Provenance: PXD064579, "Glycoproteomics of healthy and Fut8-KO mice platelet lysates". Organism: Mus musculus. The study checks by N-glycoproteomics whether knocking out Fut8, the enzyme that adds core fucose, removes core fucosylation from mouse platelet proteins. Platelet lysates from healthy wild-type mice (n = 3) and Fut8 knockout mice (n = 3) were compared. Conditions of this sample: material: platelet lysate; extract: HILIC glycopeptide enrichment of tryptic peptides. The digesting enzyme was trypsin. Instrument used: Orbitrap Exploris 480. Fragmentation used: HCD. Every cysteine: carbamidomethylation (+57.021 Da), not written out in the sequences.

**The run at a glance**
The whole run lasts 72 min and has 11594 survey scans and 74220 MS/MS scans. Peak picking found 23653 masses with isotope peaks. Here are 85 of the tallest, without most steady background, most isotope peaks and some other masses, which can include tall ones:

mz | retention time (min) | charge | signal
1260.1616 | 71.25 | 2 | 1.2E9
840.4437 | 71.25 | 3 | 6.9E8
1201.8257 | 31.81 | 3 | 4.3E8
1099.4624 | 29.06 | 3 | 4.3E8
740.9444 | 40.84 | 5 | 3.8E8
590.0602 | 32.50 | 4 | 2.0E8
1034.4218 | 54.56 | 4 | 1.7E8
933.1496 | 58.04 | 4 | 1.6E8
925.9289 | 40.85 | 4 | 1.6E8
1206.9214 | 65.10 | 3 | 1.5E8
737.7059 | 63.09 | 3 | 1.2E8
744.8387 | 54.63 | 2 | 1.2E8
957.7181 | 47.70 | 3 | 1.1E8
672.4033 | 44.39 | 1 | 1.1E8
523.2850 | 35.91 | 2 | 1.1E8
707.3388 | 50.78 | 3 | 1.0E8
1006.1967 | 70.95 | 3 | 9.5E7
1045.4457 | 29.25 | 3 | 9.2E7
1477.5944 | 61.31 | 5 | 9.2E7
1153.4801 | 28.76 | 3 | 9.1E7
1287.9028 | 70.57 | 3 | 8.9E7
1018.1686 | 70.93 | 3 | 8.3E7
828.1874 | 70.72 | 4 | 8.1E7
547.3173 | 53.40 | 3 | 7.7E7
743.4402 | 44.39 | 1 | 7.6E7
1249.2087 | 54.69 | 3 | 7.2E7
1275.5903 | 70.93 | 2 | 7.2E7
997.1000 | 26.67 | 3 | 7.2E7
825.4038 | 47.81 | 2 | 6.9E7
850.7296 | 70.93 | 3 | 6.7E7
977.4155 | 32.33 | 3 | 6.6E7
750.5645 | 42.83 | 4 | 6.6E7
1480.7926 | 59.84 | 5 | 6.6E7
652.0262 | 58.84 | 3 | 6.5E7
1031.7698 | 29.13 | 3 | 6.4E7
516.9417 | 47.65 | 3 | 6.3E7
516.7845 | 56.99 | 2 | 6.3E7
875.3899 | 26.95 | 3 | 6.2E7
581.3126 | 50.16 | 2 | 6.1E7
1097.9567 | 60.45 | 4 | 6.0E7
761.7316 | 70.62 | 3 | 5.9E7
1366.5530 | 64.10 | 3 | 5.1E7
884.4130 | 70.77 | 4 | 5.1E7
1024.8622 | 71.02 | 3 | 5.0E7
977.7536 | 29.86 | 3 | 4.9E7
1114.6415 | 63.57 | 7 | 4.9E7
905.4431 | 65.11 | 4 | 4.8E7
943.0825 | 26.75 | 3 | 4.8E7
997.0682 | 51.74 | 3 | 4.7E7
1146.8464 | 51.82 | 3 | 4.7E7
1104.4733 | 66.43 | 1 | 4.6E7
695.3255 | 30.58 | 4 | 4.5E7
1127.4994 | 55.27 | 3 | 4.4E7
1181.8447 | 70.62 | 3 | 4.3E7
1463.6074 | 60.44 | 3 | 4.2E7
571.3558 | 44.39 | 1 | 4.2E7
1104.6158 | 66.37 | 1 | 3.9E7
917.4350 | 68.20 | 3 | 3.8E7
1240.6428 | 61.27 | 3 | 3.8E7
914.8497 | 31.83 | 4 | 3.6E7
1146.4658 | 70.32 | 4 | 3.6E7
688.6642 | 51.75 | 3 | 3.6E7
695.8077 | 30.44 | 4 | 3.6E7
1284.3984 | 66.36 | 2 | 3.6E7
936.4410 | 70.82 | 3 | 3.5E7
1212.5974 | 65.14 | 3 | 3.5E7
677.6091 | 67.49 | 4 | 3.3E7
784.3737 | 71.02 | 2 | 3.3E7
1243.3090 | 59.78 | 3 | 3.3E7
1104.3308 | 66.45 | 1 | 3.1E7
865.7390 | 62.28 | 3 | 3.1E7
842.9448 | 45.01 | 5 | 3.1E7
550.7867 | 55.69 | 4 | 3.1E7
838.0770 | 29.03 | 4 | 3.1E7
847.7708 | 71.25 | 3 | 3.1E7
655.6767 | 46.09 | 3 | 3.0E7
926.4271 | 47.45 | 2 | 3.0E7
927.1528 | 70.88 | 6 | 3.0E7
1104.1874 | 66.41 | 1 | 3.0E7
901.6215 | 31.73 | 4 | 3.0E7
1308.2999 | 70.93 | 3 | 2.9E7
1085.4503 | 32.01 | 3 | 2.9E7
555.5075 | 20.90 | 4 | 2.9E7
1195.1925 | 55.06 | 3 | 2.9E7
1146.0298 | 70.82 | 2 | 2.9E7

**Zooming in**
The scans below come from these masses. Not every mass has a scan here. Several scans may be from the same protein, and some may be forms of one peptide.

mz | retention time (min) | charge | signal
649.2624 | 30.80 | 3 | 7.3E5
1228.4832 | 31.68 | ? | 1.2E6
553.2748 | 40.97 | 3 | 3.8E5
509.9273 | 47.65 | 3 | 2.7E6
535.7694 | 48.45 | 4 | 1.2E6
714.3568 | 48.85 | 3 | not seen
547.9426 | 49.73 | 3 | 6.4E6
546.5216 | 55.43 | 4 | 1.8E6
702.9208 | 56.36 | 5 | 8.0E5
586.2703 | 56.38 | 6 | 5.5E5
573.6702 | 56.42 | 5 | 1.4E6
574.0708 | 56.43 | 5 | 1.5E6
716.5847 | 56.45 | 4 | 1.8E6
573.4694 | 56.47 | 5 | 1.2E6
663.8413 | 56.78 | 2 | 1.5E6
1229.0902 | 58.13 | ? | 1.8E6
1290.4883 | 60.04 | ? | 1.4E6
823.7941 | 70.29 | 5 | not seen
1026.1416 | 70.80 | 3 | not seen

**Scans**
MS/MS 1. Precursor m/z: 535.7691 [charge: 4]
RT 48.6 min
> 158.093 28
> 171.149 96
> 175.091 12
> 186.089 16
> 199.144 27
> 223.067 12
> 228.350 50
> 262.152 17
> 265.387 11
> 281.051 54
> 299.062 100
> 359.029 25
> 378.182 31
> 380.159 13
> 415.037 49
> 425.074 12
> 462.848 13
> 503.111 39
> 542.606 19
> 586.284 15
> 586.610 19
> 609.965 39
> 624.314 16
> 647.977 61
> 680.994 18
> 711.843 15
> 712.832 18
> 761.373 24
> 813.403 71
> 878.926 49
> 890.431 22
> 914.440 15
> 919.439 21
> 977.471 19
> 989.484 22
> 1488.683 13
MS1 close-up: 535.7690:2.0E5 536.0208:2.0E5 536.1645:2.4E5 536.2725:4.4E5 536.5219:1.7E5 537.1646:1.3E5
Candidate: VVNAMGKQWHVEHFVCAK
Certainty: near certain, 99%
Marked peaks: [(378.182, "y3"), (624.314, "y5"), (761.373, "y6"), (890.431, "y7"), (989.484, "y8"), (813.403, "y13++"), (542.606, "y13+++"), (878.926, "y14++"), (586.284, "y14+++"), (914.440, "y15++"), (609.965, "y15+++"), (647.977, "y16+++"), (680.994, "y17+++"), (199.144, "b2"), (711.843, "y11-H2O++"), (171.149, "a2"), (158.093, "NA-CO internal"), (186.089, "NA internal")]

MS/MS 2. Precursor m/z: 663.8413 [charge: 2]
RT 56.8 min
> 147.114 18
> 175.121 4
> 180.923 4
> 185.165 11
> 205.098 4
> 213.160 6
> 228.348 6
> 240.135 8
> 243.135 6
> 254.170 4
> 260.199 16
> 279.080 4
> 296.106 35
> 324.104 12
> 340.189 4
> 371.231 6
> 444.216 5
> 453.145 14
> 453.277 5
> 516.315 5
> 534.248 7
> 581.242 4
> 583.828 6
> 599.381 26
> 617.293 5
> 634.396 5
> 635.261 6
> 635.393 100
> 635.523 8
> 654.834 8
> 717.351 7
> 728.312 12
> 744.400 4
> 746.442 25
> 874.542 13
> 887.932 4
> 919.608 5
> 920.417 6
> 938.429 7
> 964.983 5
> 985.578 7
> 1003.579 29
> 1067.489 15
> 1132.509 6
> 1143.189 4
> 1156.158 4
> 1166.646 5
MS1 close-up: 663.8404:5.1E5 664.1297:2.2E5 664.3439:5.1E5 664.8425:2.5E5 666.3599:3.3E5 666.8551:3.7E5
Candidate: CYEKFPLELK
Certainty: near certain, 99%
Marked peaks: [(147.114, "y1"), (260.199, "y2"), (599.381, "y5"), (746.442, "y6"), (874.542, "y7"), (1003.579, "y8"), (1166.646, "y9"), (583.828, "y9++"), (324.104, "b2"), (453.145, "b3"), (581.242, "b4"), (728.312, "b5"), (938.429, "b7"), (1067.489, "b8"), (534.248, "b8++"), (371.231, "y3-H2O"), (985.578, "y8-H2O"), (920.417, "b7-H2O"), (296.106, "a2"), (654.834, "precursor-H2O++"), (243.135, "LE internal"), (340.189, "PLE internal")]

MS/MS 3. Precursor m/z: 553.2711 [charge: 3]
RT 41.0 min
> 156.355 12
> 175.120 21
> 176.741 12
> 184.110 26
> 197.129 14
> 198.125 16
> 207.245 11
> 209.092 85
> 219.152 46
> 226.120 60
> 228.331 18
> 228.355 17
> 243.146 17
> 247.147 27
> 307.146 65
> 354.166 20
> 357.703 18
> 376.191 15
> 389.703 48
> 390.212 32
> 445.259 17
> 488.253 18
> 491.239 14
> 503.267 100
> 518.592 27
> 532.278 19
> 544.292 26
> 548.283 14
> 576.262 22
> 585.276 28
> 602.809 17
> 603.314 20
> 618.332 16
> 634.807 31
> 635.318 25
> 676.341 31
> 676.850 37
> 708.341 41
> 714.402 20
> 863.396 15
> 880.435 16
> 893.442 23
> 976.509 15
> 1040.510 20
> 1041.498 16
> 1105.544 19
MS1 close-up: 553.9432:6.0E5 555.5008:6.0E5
Candidate: NKFVEFDM(ox)KPVCK
Certainty: very likely, 90%
Marked peaks: [(307.146, "y2"), (503.267, "y4"), (389.703, "y6++"), (893.442, "y7"), (1040.510, "y8"), (585.276, "y9++"), (634.807, "y10++"), (708.341, "y11++"), (243.146, "b2"), (390.212, "b3"), (618.332, "b5"), (880.435, "b7"), (676.341, "b11++"), (714.402, "y6-CH4SO"), (357.703, "y6-CH4SO++"), (1105.544, "y9-CH4SO"), (576.262, "y9-H2O++"), (602.809, "y10-CH4SO++"), (226.120, "b2-NH3"), (863.396, "b7-NH3"), (197.129, "PV internal"), (219.152, "FV-CO internal"), (247.147, "FV internal"), (376.191, "FVE internal"), (603.314, "y10-CH4SO++ isotope")]

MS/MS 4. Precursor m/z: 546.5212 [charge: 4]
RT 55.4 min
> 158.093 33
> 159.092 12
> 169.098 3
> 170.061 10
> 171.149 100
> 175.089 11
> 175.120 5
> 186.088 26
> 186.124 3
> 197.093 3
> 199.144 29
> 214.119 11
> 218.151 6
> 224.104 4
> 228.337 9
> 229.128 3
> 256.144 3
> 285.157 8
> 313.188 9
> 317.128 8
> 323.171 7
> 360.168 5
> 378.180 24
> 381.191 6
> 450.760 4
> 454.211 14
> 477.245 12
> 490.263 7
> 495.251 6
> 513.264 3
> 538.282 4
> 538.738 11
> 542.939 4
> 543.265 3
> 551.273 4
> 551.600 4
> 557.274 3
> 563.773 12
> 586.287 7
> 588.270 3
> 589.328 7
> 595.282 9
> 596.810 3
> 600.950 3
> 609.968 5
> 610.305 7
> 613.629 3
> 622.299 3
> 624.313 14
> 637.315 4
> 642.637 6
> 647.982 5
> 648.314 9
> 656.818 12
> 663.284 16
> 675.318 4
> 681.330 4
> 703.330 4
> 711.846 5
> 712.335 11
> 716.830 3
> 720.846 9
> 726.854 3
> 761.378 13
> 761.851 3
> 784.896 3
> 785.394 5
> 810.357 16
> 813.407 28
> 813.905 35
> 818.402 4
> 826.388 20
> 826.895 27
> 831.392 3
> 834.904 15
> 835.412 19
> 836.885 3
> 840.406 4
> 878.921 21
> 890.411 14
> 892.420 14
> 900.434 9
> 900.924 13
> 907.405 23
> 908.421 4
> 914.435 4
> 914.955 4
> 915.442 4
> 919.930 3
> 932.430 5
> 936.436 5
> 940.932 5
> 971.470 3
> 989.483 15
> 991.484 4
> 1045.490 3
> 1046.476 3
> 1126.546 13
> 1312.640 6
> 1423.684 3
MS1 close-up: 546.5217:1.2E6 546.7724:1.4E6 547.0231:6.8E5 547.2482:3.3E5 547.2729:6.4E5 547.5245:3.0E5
Candidate: no reliable match

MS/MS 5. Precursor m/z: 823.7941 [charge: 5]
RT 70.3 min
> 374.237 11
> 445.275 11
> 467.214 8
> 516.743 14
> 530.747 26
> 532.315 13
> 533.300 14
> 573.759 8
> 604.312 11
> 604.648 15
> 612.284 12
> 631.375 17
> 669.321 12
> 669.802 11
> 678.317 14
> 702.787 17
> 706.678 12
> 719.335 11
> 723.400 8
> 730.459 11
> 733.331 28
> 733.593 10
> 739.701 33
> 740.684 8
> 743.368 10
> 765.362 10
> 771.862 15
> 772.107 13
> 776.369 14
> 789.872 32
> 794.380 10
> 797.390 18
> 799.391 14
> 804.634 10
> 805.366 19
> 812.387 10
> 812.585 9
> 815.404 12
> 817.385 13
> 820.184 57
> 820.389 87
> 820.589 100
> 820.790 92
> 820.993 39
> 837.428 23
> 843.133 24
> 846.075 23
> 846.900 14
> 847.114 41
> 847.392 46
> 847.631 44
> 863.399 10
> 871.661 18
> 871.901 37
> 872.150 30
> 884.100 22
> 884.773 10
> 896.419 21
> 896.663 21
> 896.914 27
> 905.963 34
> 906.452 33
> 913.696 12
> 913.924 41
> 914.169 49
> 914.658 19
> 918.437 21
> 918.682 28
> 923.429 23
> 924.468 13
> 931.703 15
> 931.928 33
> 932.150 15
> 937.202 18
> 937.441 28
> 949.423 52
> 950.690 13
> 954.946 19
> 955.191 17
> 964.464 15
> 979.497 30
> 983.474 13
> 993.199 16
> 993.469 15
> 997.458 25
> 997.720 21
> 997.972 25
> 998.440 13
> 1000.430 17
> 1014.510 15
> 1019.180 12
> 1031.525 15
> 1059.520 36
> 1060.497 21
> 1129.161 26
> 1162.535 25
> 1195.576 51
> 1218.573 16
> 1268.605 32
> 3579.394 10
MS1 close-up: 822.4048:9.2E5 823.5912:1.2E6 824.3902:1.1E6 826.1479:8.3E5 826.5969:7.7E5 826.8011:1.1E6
Candidate: KGLAYCETHYNQLFGDVCFHCNRVIEGDVVSALNK via the M+1 peak
Certainty: near certain, 98%
Marked peaks: [(374.237, "y3"), (445.275, "y4"), (532.315, "y5"), (631.375, "y6"), (730.459, "y7"), (1031.525, "y10"), (837.428, "y15++"), (905.963, "y16++"), (604.312, "y16+++"), (979.497, "y17++"), (1059.520, "y18++"), (706.678, "y18+++"), (739.701, "y19+++"), (1268.605, "y22++"), (846.075, "y22+++"), (964.464, "y25+++"), (533.300, "b5"), (923.429, "b8"), (1060.497, "b9"), (530.747, "b9++"), (612.284, "b10++"), (733.331, "b12++"), (789.872, "b13++"), (863.399, "b14++"), (949.423, "b16++"), (1014.510, "y10-NH3"), (805.366, "b7-NH3"), (820.184, "precursor-NH3^5"), (604.648, "y16+++ isotope"), (820.389, "precursor-NH3^5 isotope"), (820.589, "precursor-NH3^5 2nd isotope"), (820.790, "precursor-NH3^5 3rd isotope")]

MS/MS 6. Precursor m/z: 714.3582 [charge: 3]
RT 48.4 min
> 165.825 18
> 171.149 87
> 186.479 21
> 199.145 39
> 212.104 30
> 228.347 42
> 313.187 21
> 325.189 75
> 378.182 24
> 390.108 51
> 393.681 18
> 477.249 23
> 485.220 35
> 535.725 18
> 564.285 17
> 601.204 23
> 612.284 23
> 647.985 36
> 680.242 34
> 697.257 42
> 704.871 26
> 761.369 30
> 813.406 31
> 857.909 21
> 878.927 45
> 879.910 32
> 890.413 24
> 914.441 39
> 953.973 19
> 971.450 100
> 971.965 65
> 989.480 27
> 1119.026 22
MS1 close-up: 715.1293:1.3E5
Candidate: VVNAMGKQWHVEHFVCAK via the M+1 peak
Certainty: near certain, 99%
Marked peaks: [(378.182, "y3"), (477.249, "y4"), (761.369, "y6"), (890.413, "y7"), (989.480, "y8"), (813.406, "y13++"), (878.927, "y14++"), (914.441, "y15++"), (971.450, "y16++"), (199.145, "b2"), (313.187, "b3"), (171.149, "a2")]

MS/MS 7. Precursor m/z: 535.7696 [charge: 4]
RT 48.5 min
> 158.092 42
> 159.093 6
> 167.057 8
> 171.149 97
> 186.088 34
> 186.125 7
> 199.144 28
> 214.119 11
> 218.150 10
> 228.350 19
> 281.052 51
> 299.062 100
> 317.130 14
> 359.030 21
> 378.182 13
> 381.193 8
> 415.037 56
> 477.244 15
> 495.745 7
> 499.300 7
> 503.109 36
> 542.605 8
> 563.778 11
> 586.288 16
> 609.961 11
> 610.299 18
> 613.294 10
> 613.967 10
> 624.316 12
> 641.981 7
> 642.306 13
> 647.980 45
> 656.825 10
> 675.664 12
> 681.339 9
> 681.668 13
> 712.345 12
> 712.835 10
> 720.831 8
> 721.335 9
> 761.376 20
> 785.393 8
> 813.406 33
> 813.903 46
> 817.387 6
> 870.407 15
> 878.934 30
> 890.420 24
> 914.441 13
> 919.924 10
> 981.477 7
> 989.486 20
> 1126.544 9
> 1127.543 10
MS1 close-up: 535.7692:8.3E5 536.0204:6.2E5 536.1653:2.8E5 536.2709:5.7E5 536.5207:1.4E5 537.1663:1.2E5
Same precursor as scan 1 and at about the same time. Recurring here: scan 1's y8, y13++, y13+++, y14++, y14+++, y15++, y15+++ and y16+++.
Candidate: VVNAMGKQWHVEHFVCAK
Certainty: near certain, 99%
Marked peaks: [(218.150, "y2"), (378.182, "y3"), (477.244, "y4"), (624.316, "y5"), (761.376, "y6"), (381.193, "y6++"), (890.420, "y7"), (989.486, "y8"), (1126.544, "y9"), (563.778, "y9++"), (656.825, "y10++"), (813.406, "y13++"), (542.605, "y13+++"), (878.934, "y14++"), (586.288, "y14+++"), (914.441, "y15++"), (609.961, "y15+++"), (647.980, "y16+++"), (199.144, "b2"), (870.407, "y14-NH3++"), (681.339, "b12-H2O++"), (171.149, "a2"), (158.092, "NA-CO internal"), (186.088, "NA internal"), (186.125, "GK internal"), (214.119, "VN internal"), (317.130, "NAM internal"), (159.093, "immonium W"), (610.299, "y15+++ isotope"), (813.903, "y13++ isotope"), (1127.543, "y9 isotope")]

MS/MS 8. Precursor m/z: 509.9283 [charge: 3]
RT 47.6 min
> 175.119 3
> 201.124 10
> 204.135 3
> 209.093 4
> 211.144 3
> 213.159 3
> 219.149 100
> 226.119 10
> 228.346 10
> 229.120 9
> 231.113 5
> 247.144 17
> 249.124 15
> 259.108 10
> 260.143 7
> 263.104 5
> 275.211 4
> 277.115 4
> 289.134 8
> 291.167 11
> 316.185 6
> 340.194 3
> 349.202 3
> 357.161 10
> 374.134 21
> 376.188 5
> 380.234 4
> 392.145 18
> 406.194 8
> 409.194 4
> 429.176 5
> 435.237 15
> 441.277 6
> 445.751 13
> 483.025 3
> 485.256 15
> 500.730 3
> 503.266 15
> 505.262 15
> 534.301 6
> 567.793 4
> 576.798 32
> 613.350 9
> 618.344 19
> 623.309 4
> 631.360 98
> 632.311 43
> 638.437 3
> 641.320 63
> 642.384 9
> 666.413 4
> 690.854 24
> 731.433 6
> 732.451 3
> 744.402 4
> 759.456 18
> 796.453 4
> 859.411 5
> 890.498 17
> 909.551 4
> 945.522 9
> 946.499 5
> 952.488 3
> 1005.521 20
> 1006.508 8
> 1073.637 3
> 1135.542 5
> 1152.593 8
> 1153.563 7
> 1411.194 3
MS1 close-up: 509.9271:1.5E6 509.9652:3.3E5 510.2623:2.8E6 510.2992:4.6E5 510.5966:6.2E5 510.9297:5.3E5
Candidate: FVEFDMKPVCKK
Certainty: near certain, 99%
Marked peaks: [(275.211, "y2"), (435.237, "y3"), (534.301, "y4"), (631.360, "y5"), (316.185, "y5++"), (759.456, "y6"), (380.234, "y6++"), (890.498, "y7"), (445.751, "y7++"), (1005.521, "y8"), (503.266, "y8++"), (1152.593, "y9"), (576.798, "y9++"), (641.320, "y10++"), (690.854, "y11++"), (247.144, "b2"), (376.188, "b3"), (567.793, "y9-H2O++"), (632.311, "y10-H2O++"), (219.149, "a2"), (201.124, "VE-CO internal"), (229.120, "VE internal"), (260.143, "MK internal"), (263.104, "FD internal"), (289.134, "CK internal"), (357.161, "PVC internal"), (374.134, "EFD-H2O internal"), (392.145, "EFD internal"), (485.256, "KPVC internal")]
Another precursor seems to contribute: DKPLKDVIIVDSGK (3+), giving y2 204.135, y3 291.167, y4 406.194, y5 505.262, y6 618.344, y7 731.433, b7 796.453, y9 945.522

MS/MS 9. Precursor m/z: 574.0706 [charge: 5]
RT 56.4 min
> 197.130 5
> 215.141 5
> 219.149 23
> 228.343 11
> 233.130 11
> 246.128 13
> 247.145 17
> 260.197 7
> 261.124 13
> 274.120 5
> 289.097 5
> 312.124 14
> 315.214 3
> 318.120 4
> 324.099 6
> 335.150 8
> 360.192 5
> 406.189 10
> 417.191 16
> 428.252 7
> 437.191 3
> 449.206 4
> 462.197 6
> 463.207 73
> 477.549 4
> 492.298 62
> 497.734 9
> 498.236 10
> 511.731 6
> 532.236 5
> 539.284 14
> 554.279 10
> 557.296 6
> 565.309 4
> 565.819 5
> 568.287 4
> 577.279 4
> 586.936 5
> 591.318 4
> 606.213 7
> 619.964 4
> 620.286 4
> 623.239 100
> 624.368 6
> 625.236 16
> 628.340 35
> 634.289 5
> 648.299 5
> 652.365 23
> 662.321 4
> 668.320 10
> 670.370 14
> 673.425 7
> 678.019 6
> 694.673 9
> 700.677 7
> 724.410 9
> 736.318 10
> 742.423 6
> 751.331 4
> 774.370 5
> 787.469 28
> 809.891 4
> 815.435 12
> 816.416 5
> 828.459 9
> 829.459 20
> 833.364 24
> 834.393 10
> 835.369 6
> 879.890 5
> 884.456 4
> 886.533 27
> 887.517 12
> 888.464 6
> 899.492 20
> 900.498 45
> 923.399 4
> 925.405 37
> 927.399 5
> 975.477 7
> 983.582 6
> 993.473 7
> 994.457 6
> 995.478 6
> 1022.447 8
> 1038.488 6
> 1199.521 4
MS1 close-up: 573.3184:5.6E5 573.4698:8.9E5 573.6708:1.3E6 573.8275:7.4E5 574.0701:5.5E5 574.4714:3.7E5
Candidate: ELKGELYCLPCHDKMGVPICGACR via the M+3 peak
Certainty: very likely, 90%
Marked peaks: [(335.150, "y2"), (406.189, "y3"), (463.207, "y4"), (623.239, "y5"), (312.124, "y5++"), (736.318, "y6"), (833.364, "y7"), (417.191, "y7++"), (428.252, "b4"), (557.296, "b5"), (670.370, "b6"), (993.473, "b8"), (318.120, "y2-NH3"), (606.213, "y5-NH3"), (539.284, "b5-H2O"), (652.365, "b6-H2O"), (815.435, "b7-H2O"), (816.416, "b7-NH3"), (975.477, "b8-H2O"), (215.141, "a2"), (289.097, "CGA internal")]

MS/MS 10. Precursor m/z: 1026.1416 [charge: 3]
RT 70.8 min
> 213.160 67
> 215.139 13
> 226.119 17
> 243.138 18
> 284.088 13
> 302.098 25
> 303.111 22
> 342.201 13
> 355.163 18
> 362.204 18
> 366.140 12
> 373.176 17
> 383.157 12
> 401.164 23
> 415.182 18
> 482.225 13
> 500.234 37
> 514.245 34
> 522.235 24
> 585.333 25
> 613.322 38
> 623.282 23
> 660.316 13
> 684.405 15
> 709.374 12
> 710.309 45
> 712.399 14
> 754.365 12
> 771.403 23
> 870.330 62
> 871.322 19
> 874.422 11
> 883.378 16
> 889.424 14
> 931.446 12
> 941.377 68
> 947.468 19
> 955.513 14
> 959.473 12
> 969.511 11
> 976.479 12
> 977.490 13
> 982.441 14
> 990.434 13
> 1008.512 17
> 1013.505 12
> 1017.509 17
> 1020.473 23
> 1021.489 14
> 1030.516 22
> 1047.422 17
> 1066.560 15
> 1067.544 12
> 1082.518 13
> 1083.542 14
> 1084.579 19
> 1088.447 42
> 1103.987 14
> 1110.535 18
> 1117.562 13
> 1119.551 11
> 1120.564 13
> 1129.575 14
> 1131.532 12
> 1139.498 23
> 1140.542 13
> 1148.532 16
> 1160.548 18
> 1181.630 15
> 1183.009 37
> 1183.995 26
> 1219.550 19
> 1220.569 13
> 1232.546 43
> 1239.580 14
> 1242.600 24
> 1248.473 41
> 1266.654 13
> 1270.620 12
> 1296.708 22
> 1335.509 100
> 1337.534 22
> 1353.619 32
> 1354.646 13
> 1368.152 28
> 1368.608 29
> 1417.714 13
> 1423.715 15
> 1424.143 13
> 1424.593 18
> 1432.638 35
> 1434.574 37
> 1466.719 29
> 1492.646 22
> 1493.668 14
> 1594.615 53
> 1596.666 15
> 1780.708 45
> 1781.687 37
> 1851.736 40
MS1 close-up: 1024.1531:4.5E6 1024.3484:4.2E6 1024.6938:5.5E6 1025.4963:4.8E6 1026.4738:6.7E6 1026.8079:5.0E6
Candidate: VIEGDVVSALNKAWCVSCFACSTCNTK
Certainty: near certain, 99%
Marked peaks: [(362.204, "y3"), (522.235, "y4"), (623.282, "y5"), (710.309, "y6"), (870.330, "y7"), (941.377, "y8"), (1088.447, "y9"), (1248.473, "y10"), (1335.509, "y11"), (1434.574, "y12"), (1594.615, "y13"), (1780.708, "y14"), (1851.736, "y15"), (990.434, "y16++"), (1047.422, "y17++"), (1103.987, "y18++"), (1139.498, "y19++"), (1183.009, "y20++"), (1232.546, "y21++"), (1432.638, "y25++"), (213.160, "b2"), (342.201, "b3"), (514.245, "b5"), (613.322, "b6"), (712.399, "b7"), (1296.708, "b13"), (1020.473, "precursor-NH3+++"), (284.088, "EGD-H2O internal"), (302.098, "EGD internal"), (401.164, "EGDV internal"), (415.182, "IEGD internal")]

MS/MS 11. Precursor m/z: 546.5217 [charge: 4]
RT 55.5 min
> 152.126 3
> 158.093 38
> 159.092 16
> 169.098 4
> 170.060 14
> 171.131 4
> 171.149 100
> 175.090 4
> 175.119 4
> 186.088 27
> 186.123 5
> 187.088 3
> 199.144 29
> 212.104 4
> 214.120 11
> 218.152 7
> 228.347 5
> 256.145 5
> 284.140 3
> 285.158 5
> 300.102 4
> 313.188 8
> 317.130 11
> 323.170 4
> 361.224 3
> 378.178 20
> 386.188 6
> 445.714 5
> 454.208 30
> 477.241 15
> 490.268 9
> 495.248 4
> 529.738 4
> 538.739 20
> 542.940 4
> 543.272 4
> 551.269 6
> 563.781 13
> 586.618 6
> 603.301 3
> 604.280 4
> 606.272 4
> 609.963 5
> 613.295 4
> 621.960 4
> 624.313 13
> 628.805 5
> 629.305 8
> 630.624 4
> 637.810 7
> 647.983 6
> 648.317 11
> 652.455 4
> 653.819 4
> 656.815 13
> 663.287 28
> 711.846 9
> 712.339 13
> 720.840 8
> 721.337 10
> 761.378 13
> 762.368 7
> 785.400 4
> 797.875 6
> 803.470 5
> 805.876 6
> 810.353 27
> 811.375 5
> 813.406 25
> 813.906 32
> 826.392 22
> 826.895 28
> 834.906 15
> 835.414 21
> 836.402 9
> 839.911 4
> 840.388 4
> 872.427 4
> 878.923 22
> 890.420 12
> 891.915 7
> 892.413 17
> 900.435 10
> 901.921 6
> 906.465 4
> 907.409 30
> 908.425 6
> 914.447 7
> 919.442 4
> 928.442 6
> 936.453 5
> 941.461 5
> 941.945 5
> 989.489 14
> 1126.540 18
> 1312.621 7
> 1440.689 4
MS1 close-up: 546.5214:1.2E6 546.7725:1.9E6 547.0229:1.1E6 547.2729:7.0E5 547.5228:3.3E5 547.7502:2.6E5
Relative to scan 7, the neutral mass is about 43.01 Da heavier. Recurring here: scan 7's y4, y5, y6, y7, y8, y9, y9++ and y10++. Moved by the same mass, divided by the ion's charge: that scan's y13++ to 834.906, y14++ to 900.435.
Candidate: VVNAMGK(carb)QWHVEHFVCAK
Certainty: likely, 65%
Lower-ranked matches: anything else [long shot, 35%]
Marked peaks: [(218.152, "y2"), (378.178, "y3"), (477.241, "y4"), (624.313, "y5"), (761.378, "y6"), (890.420, "y7"), (445.714, "y7++"), (989.489, "y8"), (495.248, "y8++"), (1126.540, "y9"), (563.781, "y9++"), (1312.621, "y10"), (656.815, "y10++"), (1440.689, "y11"), (720.840, "y11++"), (834.906, "y13++"), (900.435, "y14++"), (199.144, "b2"), (313.188, "b3"), (711.846, "b12++"), (712.339, "y11-NH3++"), (797.875, "y12-NH3++"), (826.392, "y13-NH3++"), (891.915, "y14-NH3++"), (171.149, "a2"), (285.158, "VNA internal"), (317.130, "NAM internal"), (543.272, "GK(carb)QW internal"), (551.269, "QWHV internal"), (159.092, "immonium W"), (721.337, "y11++ isotope"), (826.895, "y13-NH3++ isotope"), (835.414, "y13++ isotope")]

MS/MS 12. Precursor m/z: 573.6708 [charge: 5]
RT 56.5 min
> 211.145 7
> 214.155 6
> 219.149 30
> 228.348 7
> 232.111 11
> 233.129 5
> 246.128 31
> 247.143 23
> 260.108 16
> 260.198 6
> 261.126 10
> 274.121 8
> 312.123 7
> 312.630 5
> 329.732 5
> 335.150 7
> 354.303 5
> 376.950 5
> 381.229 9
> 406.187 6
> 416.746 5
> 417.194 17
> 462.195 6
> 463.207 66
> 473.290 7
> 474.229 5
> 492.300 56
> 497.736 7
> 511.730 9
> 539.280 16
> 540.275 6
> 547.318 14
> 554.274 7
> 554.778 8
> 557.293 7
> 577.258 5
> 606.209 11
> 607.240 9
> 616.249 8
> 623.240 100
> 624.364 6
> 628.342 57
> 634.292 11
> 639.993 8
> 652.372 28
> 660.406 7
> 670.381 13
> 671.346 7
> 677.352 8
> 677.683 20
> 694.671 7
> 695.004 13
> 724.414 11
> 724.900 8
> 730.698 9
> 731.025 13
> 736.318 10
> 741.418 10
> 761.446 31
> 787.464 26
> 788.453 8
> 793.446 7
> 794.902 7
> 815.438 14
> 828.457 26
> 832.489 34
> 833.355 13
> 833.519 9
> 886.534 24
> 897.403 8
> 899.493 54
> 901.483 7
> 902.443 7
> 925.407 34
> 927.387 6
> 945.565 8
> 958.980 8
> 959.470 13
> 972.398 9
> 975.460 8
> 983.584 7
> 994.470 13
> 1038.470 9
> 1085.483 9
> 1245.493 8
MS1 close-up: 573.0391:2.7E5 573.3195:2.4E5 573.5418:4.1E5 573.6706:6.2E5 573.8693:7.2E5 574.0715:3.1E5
Candidate: ELKGELYCLPCHDKMGVPICGACR via the M+1 peak
Certainty: very likely, 90%
Marked peaks: [(335.150, "y2"), (406.187, "y3"), (463.207, "y4"), (232.111, "y4++"), (623.240, "y5"), (312.123, "y5++"), (736.318, "y6"), (417.194, "y7++"), (557.293, "b5"), (670.381, "b6"), (606.209, "y5-NH3"), (539.280, "b5-H2O"), (652.372, "b6-H2O"), (815.438, "b7-H2O"), (975.460, "b8-H2O")]

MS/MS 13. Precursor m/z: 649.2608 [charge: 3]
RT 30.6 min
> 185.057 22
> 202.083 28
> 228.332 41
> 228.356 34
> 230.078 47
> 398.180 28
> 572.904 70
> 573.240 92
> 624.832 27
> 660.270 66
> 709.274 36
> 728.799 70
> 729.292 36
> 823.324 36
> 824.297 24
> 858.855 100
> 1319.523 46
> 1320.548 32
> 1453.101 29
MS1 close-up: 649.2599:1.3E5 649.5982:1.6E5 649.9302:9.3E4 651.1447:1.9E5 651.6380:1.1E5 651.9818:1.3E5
Candidate: NDPYHPDHFNCANCGK
Certainty: very likely, 90%
Marked peaks: [(709.274, "y6"), (823.324, "y7"), (1319.523, "y11"), (660.270, "y11++"), (728.799, "y12++"), (858.855, "y14++"), (572.904, "y14+++"), (230.078, "b2"), (202.083, "a2"), (398.180, "PYH internal"), (573.240, "y14+++ isotope")]

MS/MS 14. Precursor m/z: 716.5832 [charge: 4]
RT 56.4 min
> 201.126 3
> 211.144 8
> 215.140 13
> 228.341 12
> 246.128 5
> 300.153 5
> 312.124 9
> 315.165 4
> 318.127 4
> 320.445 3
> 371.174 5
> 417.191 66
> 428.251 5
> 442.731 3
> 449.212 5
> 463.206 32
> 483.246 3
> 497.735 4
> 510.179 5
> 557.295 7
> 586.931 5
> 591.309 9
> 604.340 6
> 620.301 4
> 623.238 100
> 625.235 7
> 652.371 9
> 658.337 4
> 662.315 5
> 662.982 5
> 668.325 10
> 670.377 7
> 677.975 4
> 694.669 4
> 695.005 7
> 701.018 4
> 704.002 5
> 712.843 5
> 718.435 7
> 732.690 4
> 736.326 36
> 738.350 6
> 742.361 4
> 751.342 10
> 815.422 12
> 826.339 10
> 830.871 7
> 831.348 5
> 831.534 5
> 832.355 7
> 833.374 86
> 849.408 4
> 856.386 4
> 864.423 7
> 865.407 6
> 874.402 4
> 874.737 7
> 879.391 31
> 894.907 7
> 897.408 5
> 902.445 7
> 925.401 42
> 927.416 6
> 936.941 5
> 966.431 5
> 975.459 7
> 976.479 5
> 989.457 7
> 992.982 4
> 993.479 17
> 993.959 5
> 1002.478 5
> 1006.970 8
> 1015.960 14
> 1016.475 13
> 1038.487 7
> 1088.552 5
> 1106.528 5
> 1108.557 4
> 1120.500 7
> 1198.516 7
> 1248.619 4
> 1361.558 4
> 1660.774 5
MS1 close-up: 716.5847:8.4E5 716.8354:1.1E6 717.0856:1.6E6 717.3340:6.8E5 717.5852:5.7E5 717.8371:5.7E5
Candidate: ELKGELYCLPCHDKMGVPICGACR
Certainty: near certain, 99%
Marked peaks: [(463.206, "y4"), (623.238, "y5"), (312.124, "y5++"), (736.326, "y6"), (833.374, "y7"), (417.191, "y7++"), (989.457, "y9"), (1120.500, "y10"), (1248.619, "y11"), (830.871, "y14++"), (879.391, "y15++"), (874.402, "y22+++"), (428.251, "b4"), (557.295, "b5"), (670.377, "b6"), (993.479, "b8"), (966.431, "b16++"), (1015.960, "b17++"), (318.127, "y2-NH3"), (927.416, "y16-NH3++"), (652.371, "b6-H2O"), (815.422, "b7-H2O"), (975.459, "b8-H2O"), (1088.552, "b9-H2O"), (1006.970, "b17-H2O++"), (215.140, "a2"), (211.144, "LP internal"), (300.153, "GEL internal"), (315.165, "KGE internal"), (371.174, "CLP internal"), (510.179, "PCHD internal"), (874.737, "y22+++ isotope")]

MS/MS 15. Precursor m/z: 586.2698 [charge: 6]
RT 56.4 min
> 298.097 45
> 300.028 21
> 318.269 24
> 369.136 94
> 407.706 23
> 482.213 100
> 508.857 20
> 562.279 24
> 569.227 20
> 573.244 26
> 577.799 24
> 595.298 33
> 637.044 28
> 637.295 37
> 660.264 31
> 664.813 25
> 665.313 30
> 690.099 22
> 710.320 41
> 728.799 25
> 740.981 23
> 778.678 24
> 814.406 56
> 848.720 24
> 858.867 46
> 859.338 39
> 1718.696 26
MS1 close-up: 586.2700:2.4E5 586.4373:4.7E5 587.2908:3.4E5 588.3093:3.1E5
Candidate: CHAIIDEQPLIFKNDPYHPDHFNCANCGK via the M+2 peak
Certainty: very likely, 85%
Lower-ranked matches: anything else [long shot, 15%]
Marked peaks: [(660.264, "y11++"), (728.799, "y12++"), (858.867, "y14++"), (740.981, "y18+++"), (778.678, "y19+++"), (848.720, "y21+++"), (298.097, "b2"), (369.136, "b3"), (482.213, "b4"), (595.298, "b5"), (710.320, "b6")]

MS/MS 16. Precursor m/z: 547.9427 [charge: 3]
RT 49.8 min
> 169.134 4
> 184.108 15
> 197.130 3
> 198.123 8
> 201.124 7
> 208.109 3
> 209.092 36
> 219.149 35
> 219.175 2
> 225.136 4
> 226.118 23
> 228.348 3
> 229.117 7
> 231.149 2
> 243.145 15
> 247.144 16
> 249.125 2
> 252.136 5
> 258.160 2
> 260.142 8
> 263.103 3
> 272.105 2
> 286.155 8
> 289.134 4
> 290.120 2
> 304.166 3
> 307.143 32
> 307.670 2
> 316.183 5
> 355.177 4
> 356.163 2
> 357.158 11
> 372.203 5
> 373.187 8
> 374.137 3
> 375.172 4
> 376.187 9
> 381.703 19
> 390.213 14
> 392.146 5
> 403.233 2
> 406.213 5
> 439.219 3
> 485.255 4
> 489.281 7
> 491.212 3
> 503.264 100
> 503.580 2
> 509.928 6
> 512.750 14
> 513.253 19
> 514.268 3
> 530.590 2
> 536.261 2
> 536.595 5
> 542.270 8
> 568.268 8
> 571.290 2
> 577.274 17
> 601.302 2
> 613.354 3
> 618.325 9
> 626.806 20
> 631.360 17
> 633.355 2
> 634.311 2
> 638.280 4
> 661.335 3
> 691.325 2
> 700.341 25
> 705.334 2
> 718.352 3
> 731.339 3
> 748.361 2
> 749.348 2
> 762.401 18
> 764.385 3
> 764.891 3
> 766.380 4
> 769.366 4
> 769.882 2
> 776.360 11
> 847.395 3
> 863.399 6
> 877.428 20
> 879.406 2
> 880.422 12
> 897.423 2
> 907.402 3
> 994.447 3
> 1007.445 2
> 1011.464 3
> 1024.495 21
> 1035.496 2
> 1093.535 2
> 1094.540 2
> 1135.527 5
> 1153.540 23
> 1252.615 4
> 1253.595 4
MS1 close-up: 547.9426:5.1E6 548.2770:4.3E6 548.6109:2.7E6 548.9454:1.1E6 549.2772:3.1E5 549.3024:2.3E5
Compared with scan 3, the neutral mass is about 15.99 Da lighter. Recurring here: that scan's b2, b3, b5, b7, y2 and y4. Shifted by that mass, divided by the ion's charge: scan 3's y6++ to 381.703, y9++ to 577.274, y10++ to 626.806, y11++ to 700.341.
Candidate: NKFVEFDMKPVCK
Certainty: near certain, 99%
Marked peaks: [(307.143, "y2"), (406.213, "y3"), (503.264, "y4"), (252.136, "y4++"), (631.360, "y5"), (316.183, "y5++"), (762.401, "y6"), (381.703, "y6++"), (877.428, "y7"), (439.219, "y7++"), (1024.495, "y8"), (512.750, "y8++"), (1153.540, "y9"), (577.274, "y9++"), (1252.615, "y10"), (626.806, "y10++"), (700.341, "y11++"), (764.385, "y12++"), (509.928, "y12+++"), (243.145, "b2"), (390.213, "b3"), (489.281, "b4"), (618.325, "b5"), (880.422, "b7"), (1011.464, "b8"), (748.361, "b12++"), (289.134, "y2-H2O"), (290.120, "y2-NH3"), (485.255, "y4-H2O"), (307.670, "y5-NH3++"), (1135.527, "y9-H2O"), (568.268, "y9-H2O++"), (225.136, "b2-H2O"), (226.118, "b2-NH3"), (372.203, "b3-H2O"), (373.187, "b3-NH3"), (601.302, "b5-NH3"), (863.399, "b7-NH3"), (542.270, "precursor-NH3+++"), (169.134, "PV-CO internal"), (197.130, "PV internal"), (201.124, "VE-CO internal"), (219.149, "FV-CO internal"), (229.117, "VE internal"), (247.144, "FV internal"), (260.142, "MK internal"), (263.103, "FD internal"), (357.158, "PVC internal"), (374.137, "EFD-H2O internal"), (375.172, "DMK internal"), (376.187, "FVE internal"), (392.146, "EFD internal"), (491.212, "VEFD internal"), (764.891, "y12++ isotope")]

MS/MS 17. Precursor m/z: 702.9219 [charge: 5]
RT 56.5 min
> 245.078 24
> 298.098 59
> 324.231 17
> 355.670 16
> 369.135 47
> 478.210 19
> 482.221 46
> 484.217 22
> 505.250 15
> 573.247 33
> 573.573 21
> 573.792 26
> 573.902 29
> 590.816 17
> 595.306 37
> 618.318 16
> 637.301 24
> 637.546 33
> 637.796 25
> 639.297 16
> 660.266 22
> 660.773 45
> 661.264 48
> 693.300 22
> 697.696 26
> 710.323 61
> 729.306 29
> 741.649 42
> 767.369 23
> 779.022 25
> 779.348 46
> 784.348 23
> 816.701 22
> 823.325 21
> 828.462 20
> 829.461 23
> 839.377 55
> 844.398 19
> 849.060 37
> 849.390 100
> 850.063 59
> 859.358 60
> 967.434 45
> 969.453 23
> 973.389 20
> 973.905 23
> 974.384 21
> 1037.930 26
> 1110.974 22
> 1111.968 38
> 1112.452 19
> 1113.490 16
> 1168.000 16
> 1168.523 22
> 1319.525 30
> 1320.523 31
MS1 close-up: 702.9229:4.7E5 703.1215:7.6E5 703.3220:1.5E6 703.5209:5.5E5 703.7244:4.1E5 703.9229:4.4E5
Relative to scan 13, this peptide measures about 1564.81 Da heavier. Shared peaks include that scan's y7, y11 and y11++.
Candidate: CHAIIDEQPLIFKNDPYHPDHFNCANCGK
Certainty: very likely, 90%
Marked peaks: [(478.210, "y4"), (823.325, "y7"), (1319.525, "y11"), (660.266, "y11++"), (973.389, "y16++"), (1110.974, "y18++"), (298.098, "b2"), (369.135, "b3"), (482.221, "b4"), (595.306, "b5"), (710.323, "b6"), (355.670, "b6++"), (839.377, "b7"), (967.434, "b8"), (484.217, "b8++"), (324.231, "PLI internal"), (1320.523, "y11 isotope")]

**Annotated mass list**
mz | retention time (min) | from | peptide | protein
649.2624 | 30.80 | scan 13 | NDPYHPDHFNCANCGK | Lims1
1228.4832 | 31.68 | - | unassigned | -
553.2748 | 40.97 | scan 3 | NKFVEFDM(ox)KPVCK | Lims1 (or a close relative)
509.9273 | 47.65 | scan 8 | FVEFDMKPVCKK | Lims1
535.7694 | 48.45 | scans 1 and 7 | VVNAMGKQWHVEHFVCAK | Lims1
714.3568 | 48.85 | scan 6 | VVNAMGKQWHVEHFVCAK via the M+1 peak | Lims1
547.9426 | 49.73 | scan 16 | NKFVEFDMKPVCK | Lims1 (or a close relative)
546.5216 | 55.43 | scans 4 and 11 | VVNAMGK(carb)QWHVEHFVCAK (uncertain) | Lims1, if the peptide is right
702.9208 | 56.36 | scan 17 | CHAIIDEQPLIFKNDPYHPDHFNCANCGK | Lims1
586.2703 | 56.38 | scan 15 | CHAIIDEQPLIFKNDPYHPDHFNCANCGK via the M+2 peak | Lims1
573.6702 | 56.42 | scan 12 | ELKGELYCLPCHDKMGVPICGACR via the M+1 peak | Lims1
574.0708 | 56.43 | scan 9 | ELKGELYCLPCHDKMGVPICGACR via the M+3 peak | Lims1
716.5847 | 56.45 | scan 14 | ELKGELYCLPCHDKMGVPICGACR | Lims1
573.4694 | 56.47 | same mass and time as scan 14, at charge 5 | ELKGELYCLPCHDKMGVPICGACR | Lims1
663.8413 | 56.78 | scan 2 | CYEKFPLELK | Lims1
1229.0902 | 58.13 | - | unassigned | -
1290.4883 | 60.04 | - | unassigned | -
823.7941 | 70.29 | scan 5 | KGLAYCETHYNQLFGDVCFHCNRVIEGDVVSALNK via the M+1 peak | Lims1
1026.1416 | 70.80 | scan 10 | VIEGDVVSALNKAWCVSCFACSTCNTK | Lims1

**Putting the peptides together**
- Scans 1, 2, 3, 5, 6, 7, 8, 9, 10, 12, 13, 14, 15, 16 and 17: 9 peptides of LIM and senescent cell antigen-like-containing domain protein 1 (Lims1, Q99JW4). These scans cover residues 138-166, 174-197, 204-221, 235-284 and 289-312 of its 325 residues. 1 of the peptides could also come from a close relative. Scan 11 may belong here too.